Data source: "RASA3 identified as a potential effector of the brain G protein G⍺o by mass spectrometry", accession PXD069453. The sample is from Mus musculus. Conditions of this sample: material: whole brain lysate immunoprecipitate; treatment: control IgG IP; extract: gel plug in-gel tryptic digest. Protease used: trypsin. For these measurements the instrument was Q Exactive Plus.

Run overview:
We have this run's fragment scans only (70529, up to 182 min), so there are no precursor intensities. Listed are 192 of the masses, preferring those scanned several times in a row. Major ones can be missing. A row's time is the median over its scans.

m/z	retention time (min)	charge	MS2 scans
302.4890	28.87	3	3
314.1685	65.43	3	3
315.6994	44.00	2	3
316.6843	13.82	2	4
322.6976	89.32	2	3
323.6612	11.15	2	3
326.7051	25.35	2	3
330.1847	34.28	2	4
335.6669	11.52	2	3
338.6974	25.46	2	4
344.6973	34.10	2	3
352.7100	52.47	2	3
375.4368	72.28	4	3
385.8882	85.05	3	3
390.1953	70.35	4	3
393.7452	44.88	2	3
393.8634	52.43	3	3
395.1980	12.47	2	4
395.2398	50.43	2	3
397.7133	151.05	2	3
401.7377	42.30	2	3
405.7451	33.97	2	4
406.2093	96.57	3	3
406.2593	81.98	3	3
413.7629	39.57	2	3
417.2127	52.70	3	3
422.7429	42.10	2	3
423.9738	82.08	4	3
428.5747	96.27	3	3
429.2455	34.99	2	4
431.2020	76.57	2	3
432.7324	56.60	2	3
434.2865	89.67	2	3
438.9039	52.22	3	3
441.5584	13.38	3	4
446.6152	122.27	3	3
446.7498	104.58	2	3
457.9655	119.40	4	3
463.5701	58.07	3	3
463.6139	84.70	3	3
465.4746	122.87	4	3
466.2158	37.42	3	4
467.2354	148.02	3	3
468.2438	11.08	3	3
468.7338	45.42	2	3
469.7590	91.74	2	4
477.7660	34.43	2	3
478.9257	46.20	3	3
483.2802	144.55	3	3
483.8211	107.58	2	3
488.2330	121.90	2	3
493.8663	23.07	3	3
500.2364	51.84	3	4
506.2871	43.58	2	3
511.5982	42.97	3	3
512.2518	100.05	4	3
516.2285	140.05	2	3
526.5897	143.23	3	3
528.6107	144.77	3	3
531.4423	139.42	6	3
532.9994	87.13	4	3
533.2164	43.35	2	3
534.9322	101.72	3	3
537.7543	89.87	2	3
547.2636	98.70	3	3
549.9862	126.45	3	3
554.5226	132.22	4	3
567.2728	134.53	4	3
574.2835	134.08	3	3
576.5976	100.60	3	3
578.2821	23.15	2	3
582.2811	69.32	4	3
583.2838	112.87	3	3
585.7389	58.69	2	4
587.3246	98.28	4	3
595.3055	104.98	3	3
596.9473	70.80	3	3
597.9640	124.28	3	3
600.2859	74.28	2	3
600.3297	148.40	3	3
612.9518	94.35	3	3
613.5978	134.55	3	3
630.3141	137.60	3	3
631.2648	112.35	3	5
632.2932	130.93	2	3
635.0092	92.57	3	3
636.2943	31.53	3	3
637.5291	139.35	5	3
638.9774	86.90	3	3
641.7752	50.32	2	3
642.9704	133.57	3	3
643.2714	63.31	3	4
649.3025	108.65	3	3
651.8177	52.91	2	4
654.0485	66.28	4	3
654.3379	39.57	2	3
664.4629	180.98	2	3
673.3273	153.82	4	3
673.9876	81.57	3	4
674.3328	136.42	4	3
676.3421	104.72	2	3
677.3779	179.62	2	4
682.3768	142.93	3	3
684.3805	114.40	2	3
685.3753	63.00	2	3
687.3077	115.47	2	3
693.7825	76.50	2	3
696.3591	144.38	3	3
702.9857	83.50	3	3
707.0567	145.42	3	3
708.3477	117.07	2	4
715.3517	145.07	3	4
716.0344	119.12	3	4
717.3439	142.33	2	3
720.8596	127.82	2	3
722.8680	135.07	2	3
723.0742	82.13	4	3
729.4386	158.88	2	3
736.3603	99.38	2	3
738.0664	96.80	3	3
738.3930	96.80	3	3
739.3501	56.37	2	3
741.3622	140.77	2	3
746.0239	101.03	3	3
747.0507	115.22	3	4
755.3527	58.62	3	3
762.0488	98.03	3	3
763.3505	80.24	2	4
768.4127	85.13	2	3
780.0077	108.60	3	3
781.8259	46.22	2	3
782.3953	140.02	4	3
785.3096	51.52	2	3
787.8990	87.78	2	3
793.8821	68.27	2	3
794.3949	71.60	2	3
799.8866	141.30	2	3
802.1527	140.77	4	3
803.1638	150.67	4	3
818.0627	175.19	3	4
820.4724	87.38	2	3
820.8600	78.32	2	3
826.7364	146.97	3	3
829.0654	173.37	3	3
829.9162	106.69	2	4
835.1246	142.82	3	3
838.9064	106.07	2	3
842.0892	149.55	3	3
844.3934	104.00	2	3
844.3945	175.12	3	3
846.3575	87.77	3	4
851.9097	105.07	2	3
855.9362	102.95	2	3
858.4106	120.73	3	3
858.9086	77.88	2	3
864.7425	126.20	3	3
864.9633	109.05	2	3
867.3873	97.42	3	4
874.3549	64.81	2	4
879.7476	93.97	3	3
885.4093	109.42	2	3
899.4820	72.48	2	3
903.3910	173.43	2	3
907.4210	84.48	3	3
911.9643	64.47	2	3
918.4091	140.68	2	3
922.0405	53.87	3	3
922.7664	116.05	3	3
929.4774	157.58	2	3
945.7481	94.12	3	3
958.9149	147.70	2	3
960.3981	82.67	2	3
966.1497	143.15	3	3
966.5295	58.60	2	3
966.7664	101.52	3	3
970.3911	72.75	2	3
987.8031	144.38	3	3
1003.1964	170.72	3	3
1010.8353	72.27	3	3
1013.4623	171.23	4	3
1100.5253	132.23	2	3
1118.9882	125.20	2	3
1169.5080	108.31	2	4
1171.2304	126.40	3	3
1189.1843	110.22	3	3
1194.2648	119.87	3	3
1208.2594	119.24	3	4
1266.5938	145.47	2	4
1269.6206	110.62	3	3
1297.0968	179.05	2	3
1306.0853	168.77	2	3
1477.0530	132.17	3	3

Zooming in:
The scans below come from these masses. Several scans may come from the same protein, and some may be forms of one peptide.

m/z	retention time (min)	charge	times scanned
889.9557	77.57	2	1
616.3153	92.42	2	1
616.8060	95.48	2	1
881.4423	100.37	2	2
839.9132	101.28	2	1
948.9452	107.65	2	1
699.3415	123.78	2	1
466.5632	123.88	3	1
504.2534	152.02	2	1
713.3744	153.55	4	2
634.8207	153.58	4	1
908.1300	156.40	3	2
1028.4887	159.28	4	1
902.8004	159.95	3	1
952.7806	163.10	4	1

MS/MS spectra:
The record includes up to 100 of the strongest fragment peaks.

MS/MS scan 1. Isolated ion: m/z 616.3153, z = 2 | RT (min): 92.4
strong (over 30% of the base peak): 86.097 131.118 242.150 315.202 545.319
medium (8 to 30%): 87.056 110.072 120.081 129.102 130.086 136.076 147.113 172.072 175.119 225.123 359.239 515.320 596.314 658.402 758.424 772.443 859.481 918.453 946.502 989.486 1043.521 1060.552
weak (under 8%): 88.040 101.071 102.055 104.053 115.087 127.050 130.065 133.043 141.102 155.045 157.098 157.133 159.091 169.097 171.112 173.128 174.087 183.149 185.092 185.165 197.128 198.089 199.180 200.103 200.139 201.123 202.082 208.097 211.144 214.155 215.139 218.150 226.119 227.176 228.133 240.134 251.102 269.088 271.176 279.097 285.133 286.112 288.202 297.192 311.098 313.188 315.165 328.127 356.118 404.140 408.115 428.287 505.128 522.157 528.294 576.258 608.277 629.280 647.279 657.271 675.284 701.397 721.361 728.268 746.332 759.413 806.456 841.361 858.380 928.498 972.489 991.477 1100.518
Proposed sequence: GNNSSNIWALR, 99%
Ion assignments: immonium L/I at 86.097 | immonium N at 87.056 | b2-NH3+ at 155.045 | immonium W at 159.091 | b2+ at 172.072 | y1+ at 175.119 | b3-NH3+ at 269.088 | y2-NH3+ at 271.176 | b3+ at 286.112 | y2+ at 288.202 | int. SNI at 315.165 | b4-NH3+ at 356.118 | y3+ at 359.239 | y4-NH3+ at 528.294 | y4+ at 545.319 | y5+ at 658.402 | y6+ at 772.443 | y7+ at 859.481 | y8-H2O+ at 928.498 | y8+ at 946.502 | y9-NH3+ at 1043.521 | y9+ at 1060.552

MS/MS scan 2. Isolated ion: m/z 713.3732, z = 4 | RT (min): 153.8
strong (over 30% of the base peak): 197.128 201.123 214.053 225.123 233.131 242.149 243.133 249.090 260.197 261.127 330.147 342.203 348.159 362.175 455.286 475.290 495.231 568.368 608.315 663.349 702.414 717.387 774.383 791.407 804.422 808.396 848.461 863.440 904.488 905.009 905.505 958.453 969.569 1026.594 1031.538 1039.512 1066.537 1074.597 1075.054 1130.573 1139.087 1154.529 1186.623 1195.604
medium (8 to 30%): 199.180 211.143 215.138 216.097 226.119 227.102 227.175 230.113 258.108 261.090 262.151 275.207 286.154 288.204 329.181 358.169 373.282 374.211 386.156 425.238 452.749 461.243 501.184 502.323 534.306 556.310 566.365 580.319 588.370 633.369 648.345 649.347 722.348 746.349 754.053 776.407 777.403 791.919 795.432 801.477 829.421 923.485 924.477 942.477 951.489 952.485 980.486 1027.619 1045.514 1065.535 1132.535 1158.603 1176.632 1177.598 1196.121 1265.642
Proposed sequence: VTM(ox)ILQSPSFREELEGLIQEQMKK, 99%
Ion assignments: b2+ at 201.123 | y2+ at 275.207 | int. LQS at 329.181 | b3-H2O+ at 330.147 | b3+ at 348.159 | int. TM(ox)I at 362.175 | int. M(ox)IL at 374.211 | y7++ at 452.749 | b4+ at 461.243 | y4+ at 534.306 | y5+ at 663.349 | int. PSFREE at 746.349 | y6-NH3+ at 774.383 | y6+ at 791.407 | y7+ at 904.488 | y17++ at 1031.538 | y18-NH3++ at 1066.537 | y9+ at 1074.597 | y18++ at 1075.054 | y19-NH3++ at 1130.573 | y19++ at 1139.087 | y10-NH3+ at 1186.623

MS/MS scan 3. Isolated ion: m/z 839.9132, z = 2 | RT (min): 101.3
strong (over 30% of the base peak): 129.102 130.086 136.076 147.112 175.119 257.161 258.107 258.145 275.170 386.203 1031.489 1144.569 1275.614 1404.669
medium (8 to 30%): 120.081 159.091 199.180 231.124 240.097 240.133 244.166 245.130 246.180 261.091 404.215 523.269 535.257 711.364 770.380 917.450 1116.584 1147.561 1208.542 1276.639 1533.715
Proposed sequence: AADLRQDFNLMEQK, 99%
Ion assignments: immonium F at 120.081 | y1-H2O+ at 129.102 | y1-NH3+ at 130.086 | y1+ at 147.112 | b3-H2O+ at 240.097 | int. LM at 245.130 | y2-H2O+ at 257.161 | b3+ at 258.107 | y2-NH3+ at 258.145 | int. ME at 261.091 | y2+ at 275.170 | y3-H2O+ at 386.203 | y3+ at 404.215 | y4+ at 535.257 | y11++ at 711.364 | b7+ at 770.380 | b8+ at 917.450 | b9+ at 1031.489 | a10+ at 1116.584 | b10+ at 1144.569 | b11+ at 1275.614 | b12+ at 1404.669

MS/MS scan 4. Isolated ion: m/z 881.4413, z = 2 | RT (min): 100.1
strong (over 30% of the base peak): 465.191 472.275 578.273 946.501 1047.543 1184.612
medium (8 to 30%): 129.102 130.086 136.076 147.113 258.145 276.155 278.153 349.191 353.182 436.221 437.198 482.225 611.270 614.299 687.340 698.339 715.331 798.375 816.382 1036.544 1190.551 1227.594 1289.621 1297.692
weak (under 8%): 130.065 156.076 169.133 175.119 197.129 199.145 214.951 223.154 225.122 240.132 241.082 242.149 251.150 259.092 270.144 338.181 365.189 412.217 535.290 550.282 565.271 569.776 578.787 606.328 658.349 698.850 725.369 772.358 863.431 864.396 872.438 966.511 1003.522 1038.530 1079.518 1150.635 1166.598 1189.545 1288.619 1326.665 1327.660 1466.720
Proposed sequence: C(pyrocam)AIHLHTPATAAVSAMK, 70%
Ion assignments: y1-H2O+ at 129.102 | y1-NH3+ at 130.086 | y1+ at 147.113 | int. IH-CO at 223.154 | int. AVS-H2O at 240.132 | int. AAV at 242.149 | int. IH at 251.150 | int. AVS at 258.145 | int. TPA at 270.144 | y2+ at 278.153 | y3+ at 349.191 | int. PATAA at 412.217 | y4+ at 436.221 | a4+ at 437.198 | b4+ at 465.191 | y5+ at 535.290 | a5+ at 550.282 | b11-H2O++ at 569.776 | b5+ at 578.273 | b11++ at 578.787 | y6+ at 606.328 | b12++ at 614.299 | a6+ at 687.340 | b14-H2O++ at 698.339 | b6+ at 715.331 | b7-H2O+ at 798.375 | b7+ at 816.382 | parent-H2O++ at 872.438 | y10+ at 946.501 | y11+ at 1047.543 | y12-H2O+ at 1166.598 | y12+ at 1184.612 | b12+ at 1227.594 | y13+ at 1297.692 | b13+ at 1326.665 | b13+ isotope at 1327.660 | b15-H2O+ at 1466.720

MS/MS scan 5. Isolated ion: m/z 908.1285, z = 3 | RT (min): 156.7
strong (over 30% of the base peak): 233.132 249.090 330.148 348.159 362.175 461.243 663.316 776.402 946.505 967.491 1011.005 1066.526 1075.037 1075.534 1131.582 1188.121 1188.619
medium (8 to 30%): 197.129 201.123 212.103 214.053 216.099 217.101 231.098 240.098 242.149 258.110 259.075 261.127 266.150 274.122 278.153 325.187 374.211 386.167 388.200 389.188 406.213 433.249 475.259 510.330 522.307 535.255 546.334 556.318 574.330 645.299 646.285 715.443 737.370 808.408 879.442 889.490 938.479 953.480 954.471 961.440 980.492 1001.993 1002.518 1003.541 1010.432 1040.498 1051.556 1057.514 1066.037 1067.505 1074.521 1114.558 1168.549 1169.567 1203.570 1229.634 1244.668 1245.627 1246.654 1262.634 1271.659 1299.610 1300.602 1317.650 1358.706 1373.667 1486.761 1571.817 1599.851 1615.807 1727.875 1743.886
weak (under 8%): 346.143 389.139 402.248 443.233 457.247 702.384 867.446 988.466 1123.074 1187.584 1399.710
Compared with scan 2, the neutral mass is about 128.10 Da lighter. Shared peaks include that scan's b2+, b3+ and b4+. Moved by the same mass: scan 2's y4+ to 406.213 (y3+ here), y5+ to 535.255 (y4+ here), y6+ to 663.316 (y5+ here), y7+ to 776.402 (y6+ here), y9+ to 946.505 (y8+ here).
Proposed sequence: VTM(ox)ILQSPSFREELEGLIQEQMK, 99%
Ion assignments: b2+ at 201.123 | int. QS at 216.099 | int. QE-H2O at 240.098 | int. LQ at 242.149 | int. TM(ox) at 249.090 | int. QE at 258.110 | y2-NH3+ at 261.127 | y2+ at 278.153 | b3-H2O+ at 330.148 | b3+ at 348.159 | int. TM(ox)I at 362.175 | int. M(ox)IL at 374.211 | int. QEQ at 386.167 | y3-H2O+ at 388.200 | y3-NH3+ at 389.188 | y3+ at 406.213 | a4+ at 433.249 | b4-H2O+ at 443.233 | b4+ at 461.243 | int. TM(ox)IL at 475.259 | b5-CH4SO+ at 510.330 | y4+ at 535.255 | a5+ at 546.334 | b5-H2O+ at 556.318 | b5+ at 574.330 | y5-H2O+ at 645.299 | y5-NH3+ at 646.285 | y5+ at 663.316 | b6+ at 702.384 | y6+ at 776.402 | y7+ at 889.490 | y8+ at 946.505 | y16++ at 967.491 | y17-H2O++ at 1001.993 | y17++ at 1011.005 | y18-H2O++ at 1066.037 | y18-NH3++ at 1066.526 | y18++ at 1075.037 | y9+ at 1075.534 | y19-NH3++ at 1123.074 | y19++ at 1131.582 | y20++ at 1188.121 | y10+ at 1188.619

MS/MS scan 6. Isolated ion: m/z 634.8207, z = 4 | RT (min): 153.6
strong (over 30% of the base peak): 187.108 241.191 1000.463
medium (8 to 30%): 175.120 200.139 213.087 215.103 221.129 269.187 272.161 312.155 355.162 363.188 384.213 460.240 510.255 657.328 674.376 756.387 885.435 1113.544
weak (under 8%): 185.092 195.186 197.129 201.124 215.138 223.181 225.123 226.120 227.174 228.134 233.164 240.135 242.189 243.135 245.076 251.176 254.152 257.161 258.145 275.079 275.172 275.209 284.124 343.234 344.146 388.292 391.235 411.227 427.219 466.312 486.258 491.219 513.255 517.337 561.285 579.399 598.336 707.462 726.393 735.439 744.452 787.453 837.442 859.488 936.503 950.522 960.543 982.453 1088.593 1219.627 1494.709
Proposed sequence: DVSALFPDVVNC(cam)MQTDNLELKK, 90%
Ion assignments: a2+ at 187.108 | b2+ at 215.103 | y2+ at 275.209 | b3-H2O+ at 284.124 | b4-H2O+ at 355.162 | y3+ at 388.292 | b5+ at 486.258 | y4+ at 517.337 | y6+ at 744.452 | y7+ at 859.488 | y8+ at 960.543 | y9+ at 1088.593 | y10+ at 1219.627

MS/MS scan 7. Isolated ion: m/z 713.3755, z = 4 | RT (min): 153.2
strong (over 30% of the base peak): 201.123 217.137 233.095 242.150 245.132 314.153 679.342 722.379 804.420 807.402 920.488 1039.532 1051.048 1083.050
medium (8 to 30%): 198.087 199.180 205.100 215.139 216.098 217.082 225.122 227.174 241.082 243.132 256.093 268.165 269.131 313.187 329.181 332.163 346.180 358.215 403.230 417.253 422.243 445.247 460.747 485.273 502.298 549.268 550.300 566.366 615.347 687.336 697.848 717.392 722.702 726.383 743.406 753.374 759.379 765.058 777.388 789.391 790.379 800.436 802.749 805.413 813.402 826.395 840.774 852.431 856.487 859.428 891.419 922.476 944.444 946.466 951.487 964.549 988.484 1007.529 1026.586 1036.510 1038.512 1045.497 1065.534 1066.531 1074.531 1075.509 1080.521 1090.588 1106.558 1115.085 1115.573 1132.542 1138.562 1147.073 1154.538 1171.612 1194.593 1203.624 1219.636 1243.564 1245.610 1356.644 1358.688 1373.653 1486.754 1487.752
Proposed sequence: VTMILQSPSFREELEGLIQEQM(ox)KK, 99%
Ion assignments: b2+ at 201.123 | b3-H2O+ at 314.153 | int. LQS at 329.181 | b3+ at 332.163 | int. TMI at 346.180 | int. MIL at 358.215 | a4+ at 417.253 | y3+ at 422.243 | b4+ at 445.247 | y7++ at 460.747 | y4+ at 550.300 | y5-CH4SO+ at 615.347 | y5+ at 679.342 | y6-CH4SO+ at 743.406 | y19+++ at 765.058 | y6-H2O+ at 789.391 | y6-NH3+ at 790.379 | y20+++ at 802.749 | y6+ at 807.402 | y7-CH4SO+ at 856.487 | y7+ at 920.488 | y17-CH4SO++ at 1007.529 | y9-CH4SO+ at 1026.586 | y17++ at 1039.532 | y18-CH4SO++ at 1051.048 | y18-NH3++ at 1074.531 | y18++ at 1083.050 | y9+ at 1090.588 | y19-CH4SO++ at 1115.085 | y19-NH3++ at 1138.562 | y19++ at 1147.073 | y20++ at 1203.624 | y10+ at 1219.636

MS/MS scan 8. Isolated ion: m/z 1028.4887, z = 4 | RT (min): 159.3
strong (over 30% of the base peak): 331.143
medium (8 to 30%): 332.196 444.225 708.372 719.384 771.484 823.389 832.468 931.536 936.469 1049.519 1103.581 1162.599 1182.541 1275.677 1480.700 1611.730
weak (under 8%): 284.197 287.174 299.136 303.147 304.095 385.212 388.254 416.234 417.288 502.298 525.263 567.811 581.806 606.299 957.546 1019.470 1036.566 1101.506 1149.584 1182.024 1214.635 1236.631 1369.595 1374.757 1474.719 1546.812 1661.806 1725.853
Proposed sequence: C(cam)GLLPVSHNALLVGDMAYYDFNGEMEQEADRINLQK, 90%
Ion assignments: int. GLL at 284.197 | a3+ at 303.147 | int. GDM at 304.095 | b3+ at 331.143 | y3+ at 388.254 | a4+ at 416.234 | b4+ at 444.225 | y4+ at 502.298 | b10++ at 525.263 | b11++ at 581.806 | int. PVSHNA at 606.299 | y6+ at 771.484 | y8+ at 957.546 | b10+ at 1049.519 | b11+ at 1162.599 | y19++ at 1182.024 | y10+ at 1214.635 | b12+ at 1275.677 | b13+ at 1374.757 | y12+ at 1474.719 | b15+ at 1546.812

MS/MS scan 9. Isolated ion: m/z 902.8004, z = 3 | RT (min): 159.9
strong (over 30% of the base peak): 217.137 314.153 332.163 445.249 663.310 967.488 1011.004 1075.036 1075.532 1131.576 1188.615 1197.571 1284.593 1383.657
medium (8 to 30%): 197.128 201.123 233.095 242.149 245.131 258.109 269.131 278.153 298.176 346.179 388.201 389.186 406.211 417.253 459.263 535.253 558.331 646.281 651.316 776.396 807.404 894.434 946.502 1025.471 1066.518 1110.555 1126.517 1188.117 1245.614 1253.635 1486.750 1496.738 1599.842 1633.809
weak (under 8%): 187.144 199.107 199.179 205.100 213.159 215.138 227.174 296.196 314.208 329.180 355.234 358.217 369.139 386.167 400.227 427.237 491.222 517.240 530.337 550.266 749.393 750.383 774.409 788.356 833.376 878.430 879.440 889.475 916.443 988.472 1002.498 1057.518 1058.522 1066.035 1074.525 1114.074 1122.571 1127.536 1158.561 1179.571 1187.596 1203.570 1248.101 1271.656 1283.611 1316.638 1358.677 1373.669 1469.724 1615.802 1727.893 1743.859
Relative to scan 5, this peptide measures about 15.98 Da lighter. Recurring here: scan 5's y6+, y7+, y8+, y16++, y17++, y18++, y19++ and y20++. Moved by the same mass: that scan's b4+ to 445.249.
Proposed sequence: VTMILQSPSFREELEGLIQEQMK, 99%
Ion assignments: int. IL-CO at 199.179 | b2+ at 201.123 | int. TM-CO at 205.100 | int. MI-CO at 217.137 | int. IL at 227.174 | int. TM at 233.095 | int. LQ at 242.149 | int. MI at 245.131 | int. QE at 258.109 | y2+ at 278.153 | b3-H2O+ at 314.153 | int. LQS at 329.180 | b3+ at 332.163 | int. TMI at 346.179 | int. ILQ at 355.234 | int. MIL at 358.217 | int. QEQ at 386.167 | y3-H2O+ at 388.201 | y3-NH3+ at 389.186 | y3+ at 406.211 | a4+ at 417.253 | b4-H2O+ at 427.237 | b4+ at 445.249 | int. TMIL at 459.263 | y4-H2O+ at 517.240 | a5+ at 530.337 | y4+ at 535.253 | b5+ at 558.331 | y5-NH3+ at 646.281 | y5+ at 663.310 | y6+ at 776.396 | y7+ at 889.475 | y8+ at 946.502 | y16++ at 967.488 | y17-NH3++ at 1002.498 | y17++ at 1011.004 | y9-NH3+ at 1058.522 | y18-H2O++ at 1066.035 | y18-NH3++ at 1066.518 | y18++ at 1075.036 | y18++ isotope at 1075.532 | y19-H2O++ at 1122.571 | y19++ at 1131.576 | y20++ at 1188.117 | y20++ isotope at 1188.615 | y21++ at 1253.635 | b15-NH3+ at 1743.859

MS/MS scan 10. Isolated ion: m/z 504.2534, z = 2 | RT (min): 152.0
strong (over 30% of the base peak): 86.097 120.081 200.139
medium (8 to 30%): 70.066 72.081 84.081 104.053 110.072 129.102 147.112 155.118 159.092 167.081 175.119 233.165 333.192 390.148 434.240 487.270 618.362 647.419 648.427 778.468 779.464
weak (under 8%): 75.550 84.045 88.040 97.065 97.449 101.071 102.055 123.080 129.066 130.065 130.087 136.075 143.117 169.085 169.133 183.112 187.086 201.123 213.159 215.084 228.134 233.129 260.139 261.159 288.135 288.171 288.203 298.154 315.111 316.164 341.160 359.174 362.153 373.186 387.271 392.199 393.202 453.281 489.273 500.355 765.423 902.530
Proposed sequence: (pyro)-QMFLATWK, 98%
Ion assignments: a1+ at 84.045 | immonium K-NH3 at 84.081 | immonium L/I at 86.097 | immonium Q at 101.071 | immonium M at 104.053 | immonium F at 120.081 | y1-H2O+ at 129.102 | y1-NH3+ at 130.087 | y1+ at 147.112 | immonium W at 159.092 | a2+ at 215.084 | int. FL-CO at 233.165 | int. TW-CO at 260.139 | int. FL at 261.159 | int. TW at 288.135 | y2-NH3+ at 316.164 | y2+ at 333.192 | a3+ at 362.153 | b3+ at 390.148 | int. MFL at 392.199 | y3+ at 434.240 | y4-H2O+ at 487.270 | y5+ at 618.362 | y6+ at 765.423

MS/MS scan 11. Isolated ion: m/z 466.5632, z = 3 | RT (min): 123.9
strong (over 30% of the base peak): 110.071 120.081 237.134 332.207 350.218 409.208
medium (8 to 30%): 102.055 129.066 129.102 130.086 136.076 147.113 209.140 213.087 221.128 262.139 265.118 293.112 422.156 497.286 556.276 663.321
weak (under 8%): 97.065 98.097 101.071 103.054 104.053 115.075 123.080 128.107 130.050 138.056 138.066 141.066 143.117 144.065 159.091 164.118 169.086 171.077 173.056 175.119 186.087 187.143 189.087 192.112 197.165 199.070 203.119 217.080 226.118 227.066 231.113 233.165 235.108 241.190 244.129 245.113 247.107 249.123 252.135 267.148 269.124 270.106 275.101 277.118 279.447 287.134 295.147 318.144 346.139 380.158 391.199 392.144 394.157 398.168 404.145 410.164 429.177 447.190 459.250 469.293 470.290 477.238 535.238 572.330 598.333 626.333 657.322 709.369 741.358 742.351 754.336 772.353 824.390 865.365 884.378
Proposed sequence: HVLFEDTFFDK, 99%
Ion assignments: immonium E at 102.055 | immonium H at 110.071 | immonium F at 120.081 | y1-H2O+ at 129.102 | y1-NH3+ at 130.086 | y1+ at 147.113 | int. DT-CO at 189.087 | int. DT-H2O at 199.070 | a2+ at 209.140 | int. DT at 217.080 | int. TF-CO at 221.128 | int. TF-H2O at 231.113 | b2+ at 237.134 | y2-H2O+ at 244.129 | y2-NH3+ at 245.113 | int. TF at 249.123 | y2+ at 262.139 | int. FE at 277.118 | b3-H2O+ at 332.207 | b3+ at 350.218 | y3-H2O+ at 391.199 | int. FED at 392.144 | y3+ at 409.208 | a4+ at 469.293 | b4+ at 497.286 | y4+ at 556.276 | a5+ at 598.333 | b5+ at 626.333 | y5+ at 657.322 | b6+ at 741.358 | y6-H2O+ at 754.336 | y6+ at 772.353 | b7-H2O+ at 824.390

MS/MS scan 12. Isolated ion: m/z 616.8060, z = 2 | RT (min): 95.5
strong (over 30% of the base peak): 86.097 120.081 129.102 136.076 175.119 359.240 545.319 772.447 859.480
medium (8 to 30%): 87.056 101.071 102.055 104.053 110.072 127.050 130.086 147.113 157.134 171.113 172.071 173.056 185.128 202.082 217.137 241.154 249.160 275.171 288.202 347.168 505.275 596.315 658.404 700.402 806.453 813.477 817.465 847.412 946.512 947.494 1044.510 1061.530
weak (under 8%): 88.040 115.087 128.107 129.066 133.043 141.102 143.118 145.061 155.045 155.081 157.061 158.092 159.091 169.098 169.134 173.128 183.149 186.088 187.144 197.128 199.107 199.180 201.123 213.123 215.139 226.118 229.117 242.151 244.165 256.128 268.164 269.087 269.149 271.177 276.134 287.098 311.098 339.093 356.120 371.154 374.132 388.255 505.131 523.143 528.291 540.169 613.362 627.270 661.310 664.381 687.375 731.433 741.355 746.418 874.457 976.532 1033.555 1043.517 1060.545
Relative to scan 1, the neutral mass is about 0.98 Da heavier. The peaks in common include scan 1's y1+, y2+, y3+, y4+, y5+, y6+, y7+ and y8+. Moved by the same mass: that scan's b3+ to 287.098, y9+ to 1061.530.
Proposed sequence: GNN(deam)SSNIWALR, 80% / GN(deam)NSSNIWALR, 15%
The fragments leave the site open.
Ion assignments for the leading candidate: immonium L/I at 86.097 | immonium N at 87.056 | b2-NH3+ at 155.045 | int. AL-CO at 157.134 | y1-NH3+ at 158.092 | immonium W at 159.091 | b2+ at 172.071 | y1+ at 175.119 | int. AL at 185.128 | int. SN at 202.082 | b3-H2O+ at 269.087 | y2-NH3+ at 271.177 | b3+ at 287.098 | y2+ at 288.202 | b4-H2O+ at 356.120 | y3+ at 359.240 | b4+ at 374.132 | y4-NH3+ at 528.291 | y4+ at 545.319 | y5+ at 658.404 | y6+ at 772.447 | y7+ at 859.480 | y8+ at 946.512 | y9-H2O+ at 1043.517 | y9-NH3+ at 1044.510 | y9+ at 1061.530

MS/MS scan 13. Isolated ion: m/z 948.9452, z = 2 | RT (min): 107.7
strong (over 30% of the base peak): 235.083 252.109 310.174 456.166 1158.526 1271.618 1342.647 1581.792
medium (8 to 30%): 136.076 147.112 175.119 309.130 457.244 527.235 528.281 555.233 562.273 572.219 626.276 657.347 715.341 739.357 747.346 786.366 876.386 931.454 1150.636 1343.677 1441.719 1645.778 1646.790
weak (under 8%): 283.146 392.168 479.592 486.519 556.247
Proposed sequence: NHGM(ox)VALGDTVEEAFYK, 99%
Ion assignments: immonium Y at 136.076 | y1+ at 147.112 | b2-NH3+ at 235.083 | b2+ at 252.109 | b3+ at 309.130 | y2+ at 310.174 | b4-CH4SO+ at 392.168 | b4+ at 456.166 | y3+ at 457.244 | a5+ at 527.235 | y4+ at 528.281 | b5+ at 555.233 | b6-CH4SO+ at 562.273 | b6+ at 626.276 | b7+ at 739.357 | y6+ at 786.366 | y10+ at 1158.526 | y11+ at 1271.618 | y12+ at 1342.647 | y13+ at 1441.719 | y15+ at 1645.778 | y15+ isotope at 1646.790

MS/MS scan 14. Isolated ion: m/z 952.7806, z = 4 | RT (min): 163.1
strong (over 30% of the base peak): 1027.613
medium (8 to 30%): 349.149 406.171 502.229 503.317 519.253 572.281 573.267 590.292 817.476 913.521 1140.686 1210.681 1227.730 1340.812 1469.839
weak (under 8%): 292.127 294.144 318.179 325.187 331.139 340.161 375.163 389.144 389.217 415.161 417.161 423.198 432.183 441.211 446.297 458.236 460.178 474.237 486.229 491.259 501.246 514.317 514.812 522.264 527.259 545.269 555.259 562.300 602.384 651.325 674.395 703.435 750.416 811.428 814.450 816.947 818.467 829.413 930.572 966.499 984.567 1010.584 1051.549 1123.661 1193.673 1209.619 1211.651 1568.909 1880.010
Proposed sequence: NSFGLAPAAPLQVHVPLSPNQTVEISLPLNTVGSVLK, 90%
Ion assignments: int. SFG at 292.127 | int. FGL at 318.179 | int. PLN at 325.187 | b3-H2O+ at 331.139 | int. PNQ at 340.161 | b3+ at 349.149 | b4-NH3+ at 389.144 | int. FGLA at 389.217 | b4+ at 406.171 | int. PNQT at 441.211 | y4+ at 446.297 | a5+ at 491.259 | b5-H2O+ at 501.246 | b5-NH3+ at 502.229 | y5+ at 503.317 | y10++ at 514.317 | b5+ at 519.253 | a6+ at 562.300 | b6-H2O+ at 572.281 | b6-NH3+ at 573.267 | b6+ at 590.292 | y6+ at 602.384 | int. PLQVHV at 674.395 | y7+ at 703.435 | y8+ at 817.476 | b9+ at 829.413 | y9-NH3+ at 913.521 | y9+ at 930.572 | y10-NH3+ at 1010.584 | y10+ at 1027.613 | y11-NH3+ at 1123.661 | y11+ at 1140.686 | y12+ at 1227.730 | y13+ at 1340.812 | y14+ at 1469.839 | y15+ at 1568.909 | b19-NH3+ at 1880.010

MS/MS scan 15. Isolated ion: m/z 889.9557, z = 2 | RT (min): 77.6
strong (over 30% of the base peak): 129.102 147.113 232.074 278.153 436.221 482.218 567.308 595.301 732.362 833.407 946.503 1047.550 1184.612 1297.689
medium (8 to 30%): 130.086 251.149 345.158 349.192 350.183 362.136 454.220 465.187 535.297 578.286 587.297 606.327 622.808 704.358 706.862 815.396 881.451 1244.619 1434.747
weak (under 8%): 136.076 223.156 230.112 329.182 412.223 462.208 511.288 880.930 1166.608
Proposed sequence: C(cam)AIHLHTPATAAVSAMK, 99%
Ion assignments: y1-H2O+ at 129.102 | y1-NH3+ at 130.086 | y1+ at 147.113 | int. IH-CO at 223.156 | b2+ at 232.074 | int. IH at 251.149 | y2+ at 278.153 | int. AAVS at 329.182 | b3+ at 345.158 | y3+ at 349.192 | y4+ at 436.221 | a4+ at 454.220 | b4+ at 482.218 | int. PATAAV at 511.288 | y5+ at 535.297 | a5+ at 567.308 | b11-H2O++ at 578.286 | b11++ at 587.297 | b5+ at 595.301 | y6+ at 606.327 | b12++ at 622.808 | b14-H2O++ at 706.862 | b6+ at 732.362 | b7-H2O+ at 815.396 | b7+ at 833.407 | parent-NH3++ at 881.451 | y10+ at 946.503 | y11+ at 1047.550 | y12-H2O+ at 1166.608 | y12+ at 1184.612 | b12+ at 1244.619 | y13+ at 1297.689 | y14+ at 1434.747

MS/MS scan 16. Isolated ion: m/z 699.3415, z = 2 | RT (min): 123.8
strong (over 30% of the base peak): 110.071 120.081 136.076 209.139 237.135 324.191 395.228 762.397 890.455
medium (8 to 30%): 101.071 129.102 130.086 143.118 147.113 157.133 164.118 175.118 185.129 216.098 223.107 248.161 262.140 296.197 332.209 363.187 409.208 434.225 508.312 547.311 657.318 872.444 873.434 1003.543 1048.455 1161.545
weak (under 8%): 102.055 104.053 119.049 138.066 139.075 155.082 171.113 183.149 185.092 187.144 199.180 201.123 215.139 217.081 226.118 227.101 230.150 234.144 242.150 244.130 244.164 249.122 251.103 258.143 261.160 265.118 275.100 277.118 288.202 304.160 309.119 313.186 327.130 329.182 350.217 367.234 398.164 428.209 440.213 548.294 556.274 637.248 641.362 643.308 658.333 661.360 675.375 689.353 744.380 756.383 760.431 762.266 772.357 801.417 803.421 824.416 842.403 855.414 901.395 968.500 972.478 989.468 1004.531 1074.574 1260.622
The same neutral mass as scan 11, in a different charge state and at about the same time. Shared peaks include scan 11's b2+, b3+, y1+, y2+, y3+, y4+, y5+ and y6+.
Proposed sequence: HVLFEDTFFDK, 99%
Ion assignments: immonium E at 102.055 | immonium H at 110.071 | immonium F at 120.081 | y1-H2O+ at 129.102 | y1-NH3+ at 130.086 | y1+ at 147.113 | a2+ at 209.139 | b2+ at 237.135 | y2-H2O+ at 244.130 | y2+ at 262.140 | b3-H2O+ at 332.209 | b3+ at 350.217 | y3+ at 409.208 | y4+ at 556.274 | y5+ at 657.318 | y6+ at 772.357 | b7+ at 842.403 | y7+ at 901.395 | b8+ at 989.468 | y8+ at 1048.455 | y9+ at 1161.545 | y10+ at 1260.622

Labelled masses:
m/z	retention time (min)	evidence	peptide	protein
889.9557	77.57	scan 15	C(cam)AIHLHTPATAAVSAMK	Add2
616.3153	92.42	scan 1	GNNSSNIWALR	Add2
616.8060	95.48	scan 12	GNN(deam)SSNIWALR (site uncertain)	Add2
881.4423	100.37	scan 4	C(pyrocam)AIHLHTPATAAVSAMK (uncertain)	Add2, if the peptide is right
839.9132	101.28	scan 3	AADLRQDFNLMEQK	Add2
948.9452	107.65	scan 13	NHGM(ox)VALGDTVEEAFYK	Add2
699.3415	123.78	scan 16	HVLFEDTFFDK	Sv2b
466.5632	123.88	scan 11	HVLFEDTFFDK	Sv2b
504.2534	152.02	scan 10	(pyro)-QMFLATWK	Ap1b1
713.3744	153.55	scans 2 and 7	VTMILQSPSFREELEGLIQEQM(ox)KK	Add2
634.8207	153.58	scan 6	DVSALFPDVVNC(cam)MQTDNLELKK	Ap1b1
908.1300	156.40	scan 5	VTM(ox)ILQSPSFREELEGLIQEQMK	Add2
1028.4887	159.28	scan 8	C(cam)GLLPVSHNALLVGDMAYYDFNGEMEQEADRINLQK	Add2
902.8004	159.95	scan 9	VTMILQSPSFREELEGLIQEQMK	Add2
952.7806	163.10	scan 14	NSFGLAPAAPLQVHVPLSPNQTVEISLPLNTVGSVLK	Ap1b1

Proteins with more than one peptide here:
- Scans 1, 2, 3, 5, 7, 8, 9, 12, 13 and 15: 7 peptides of Beta-adducin (Add2, Q9QYB8). These scans cover residues 38-51, 54-88, 224-276 and 289-305 of its 725 residues. Scan 4 may belong here too.
- Scans 6, 10 and 14: 3 peptides of AP-1 complex subunit beta-1 (Ap1b1, O35643). These scans cover residues 46-67, 766-802 and 841-848 of its 943 residues.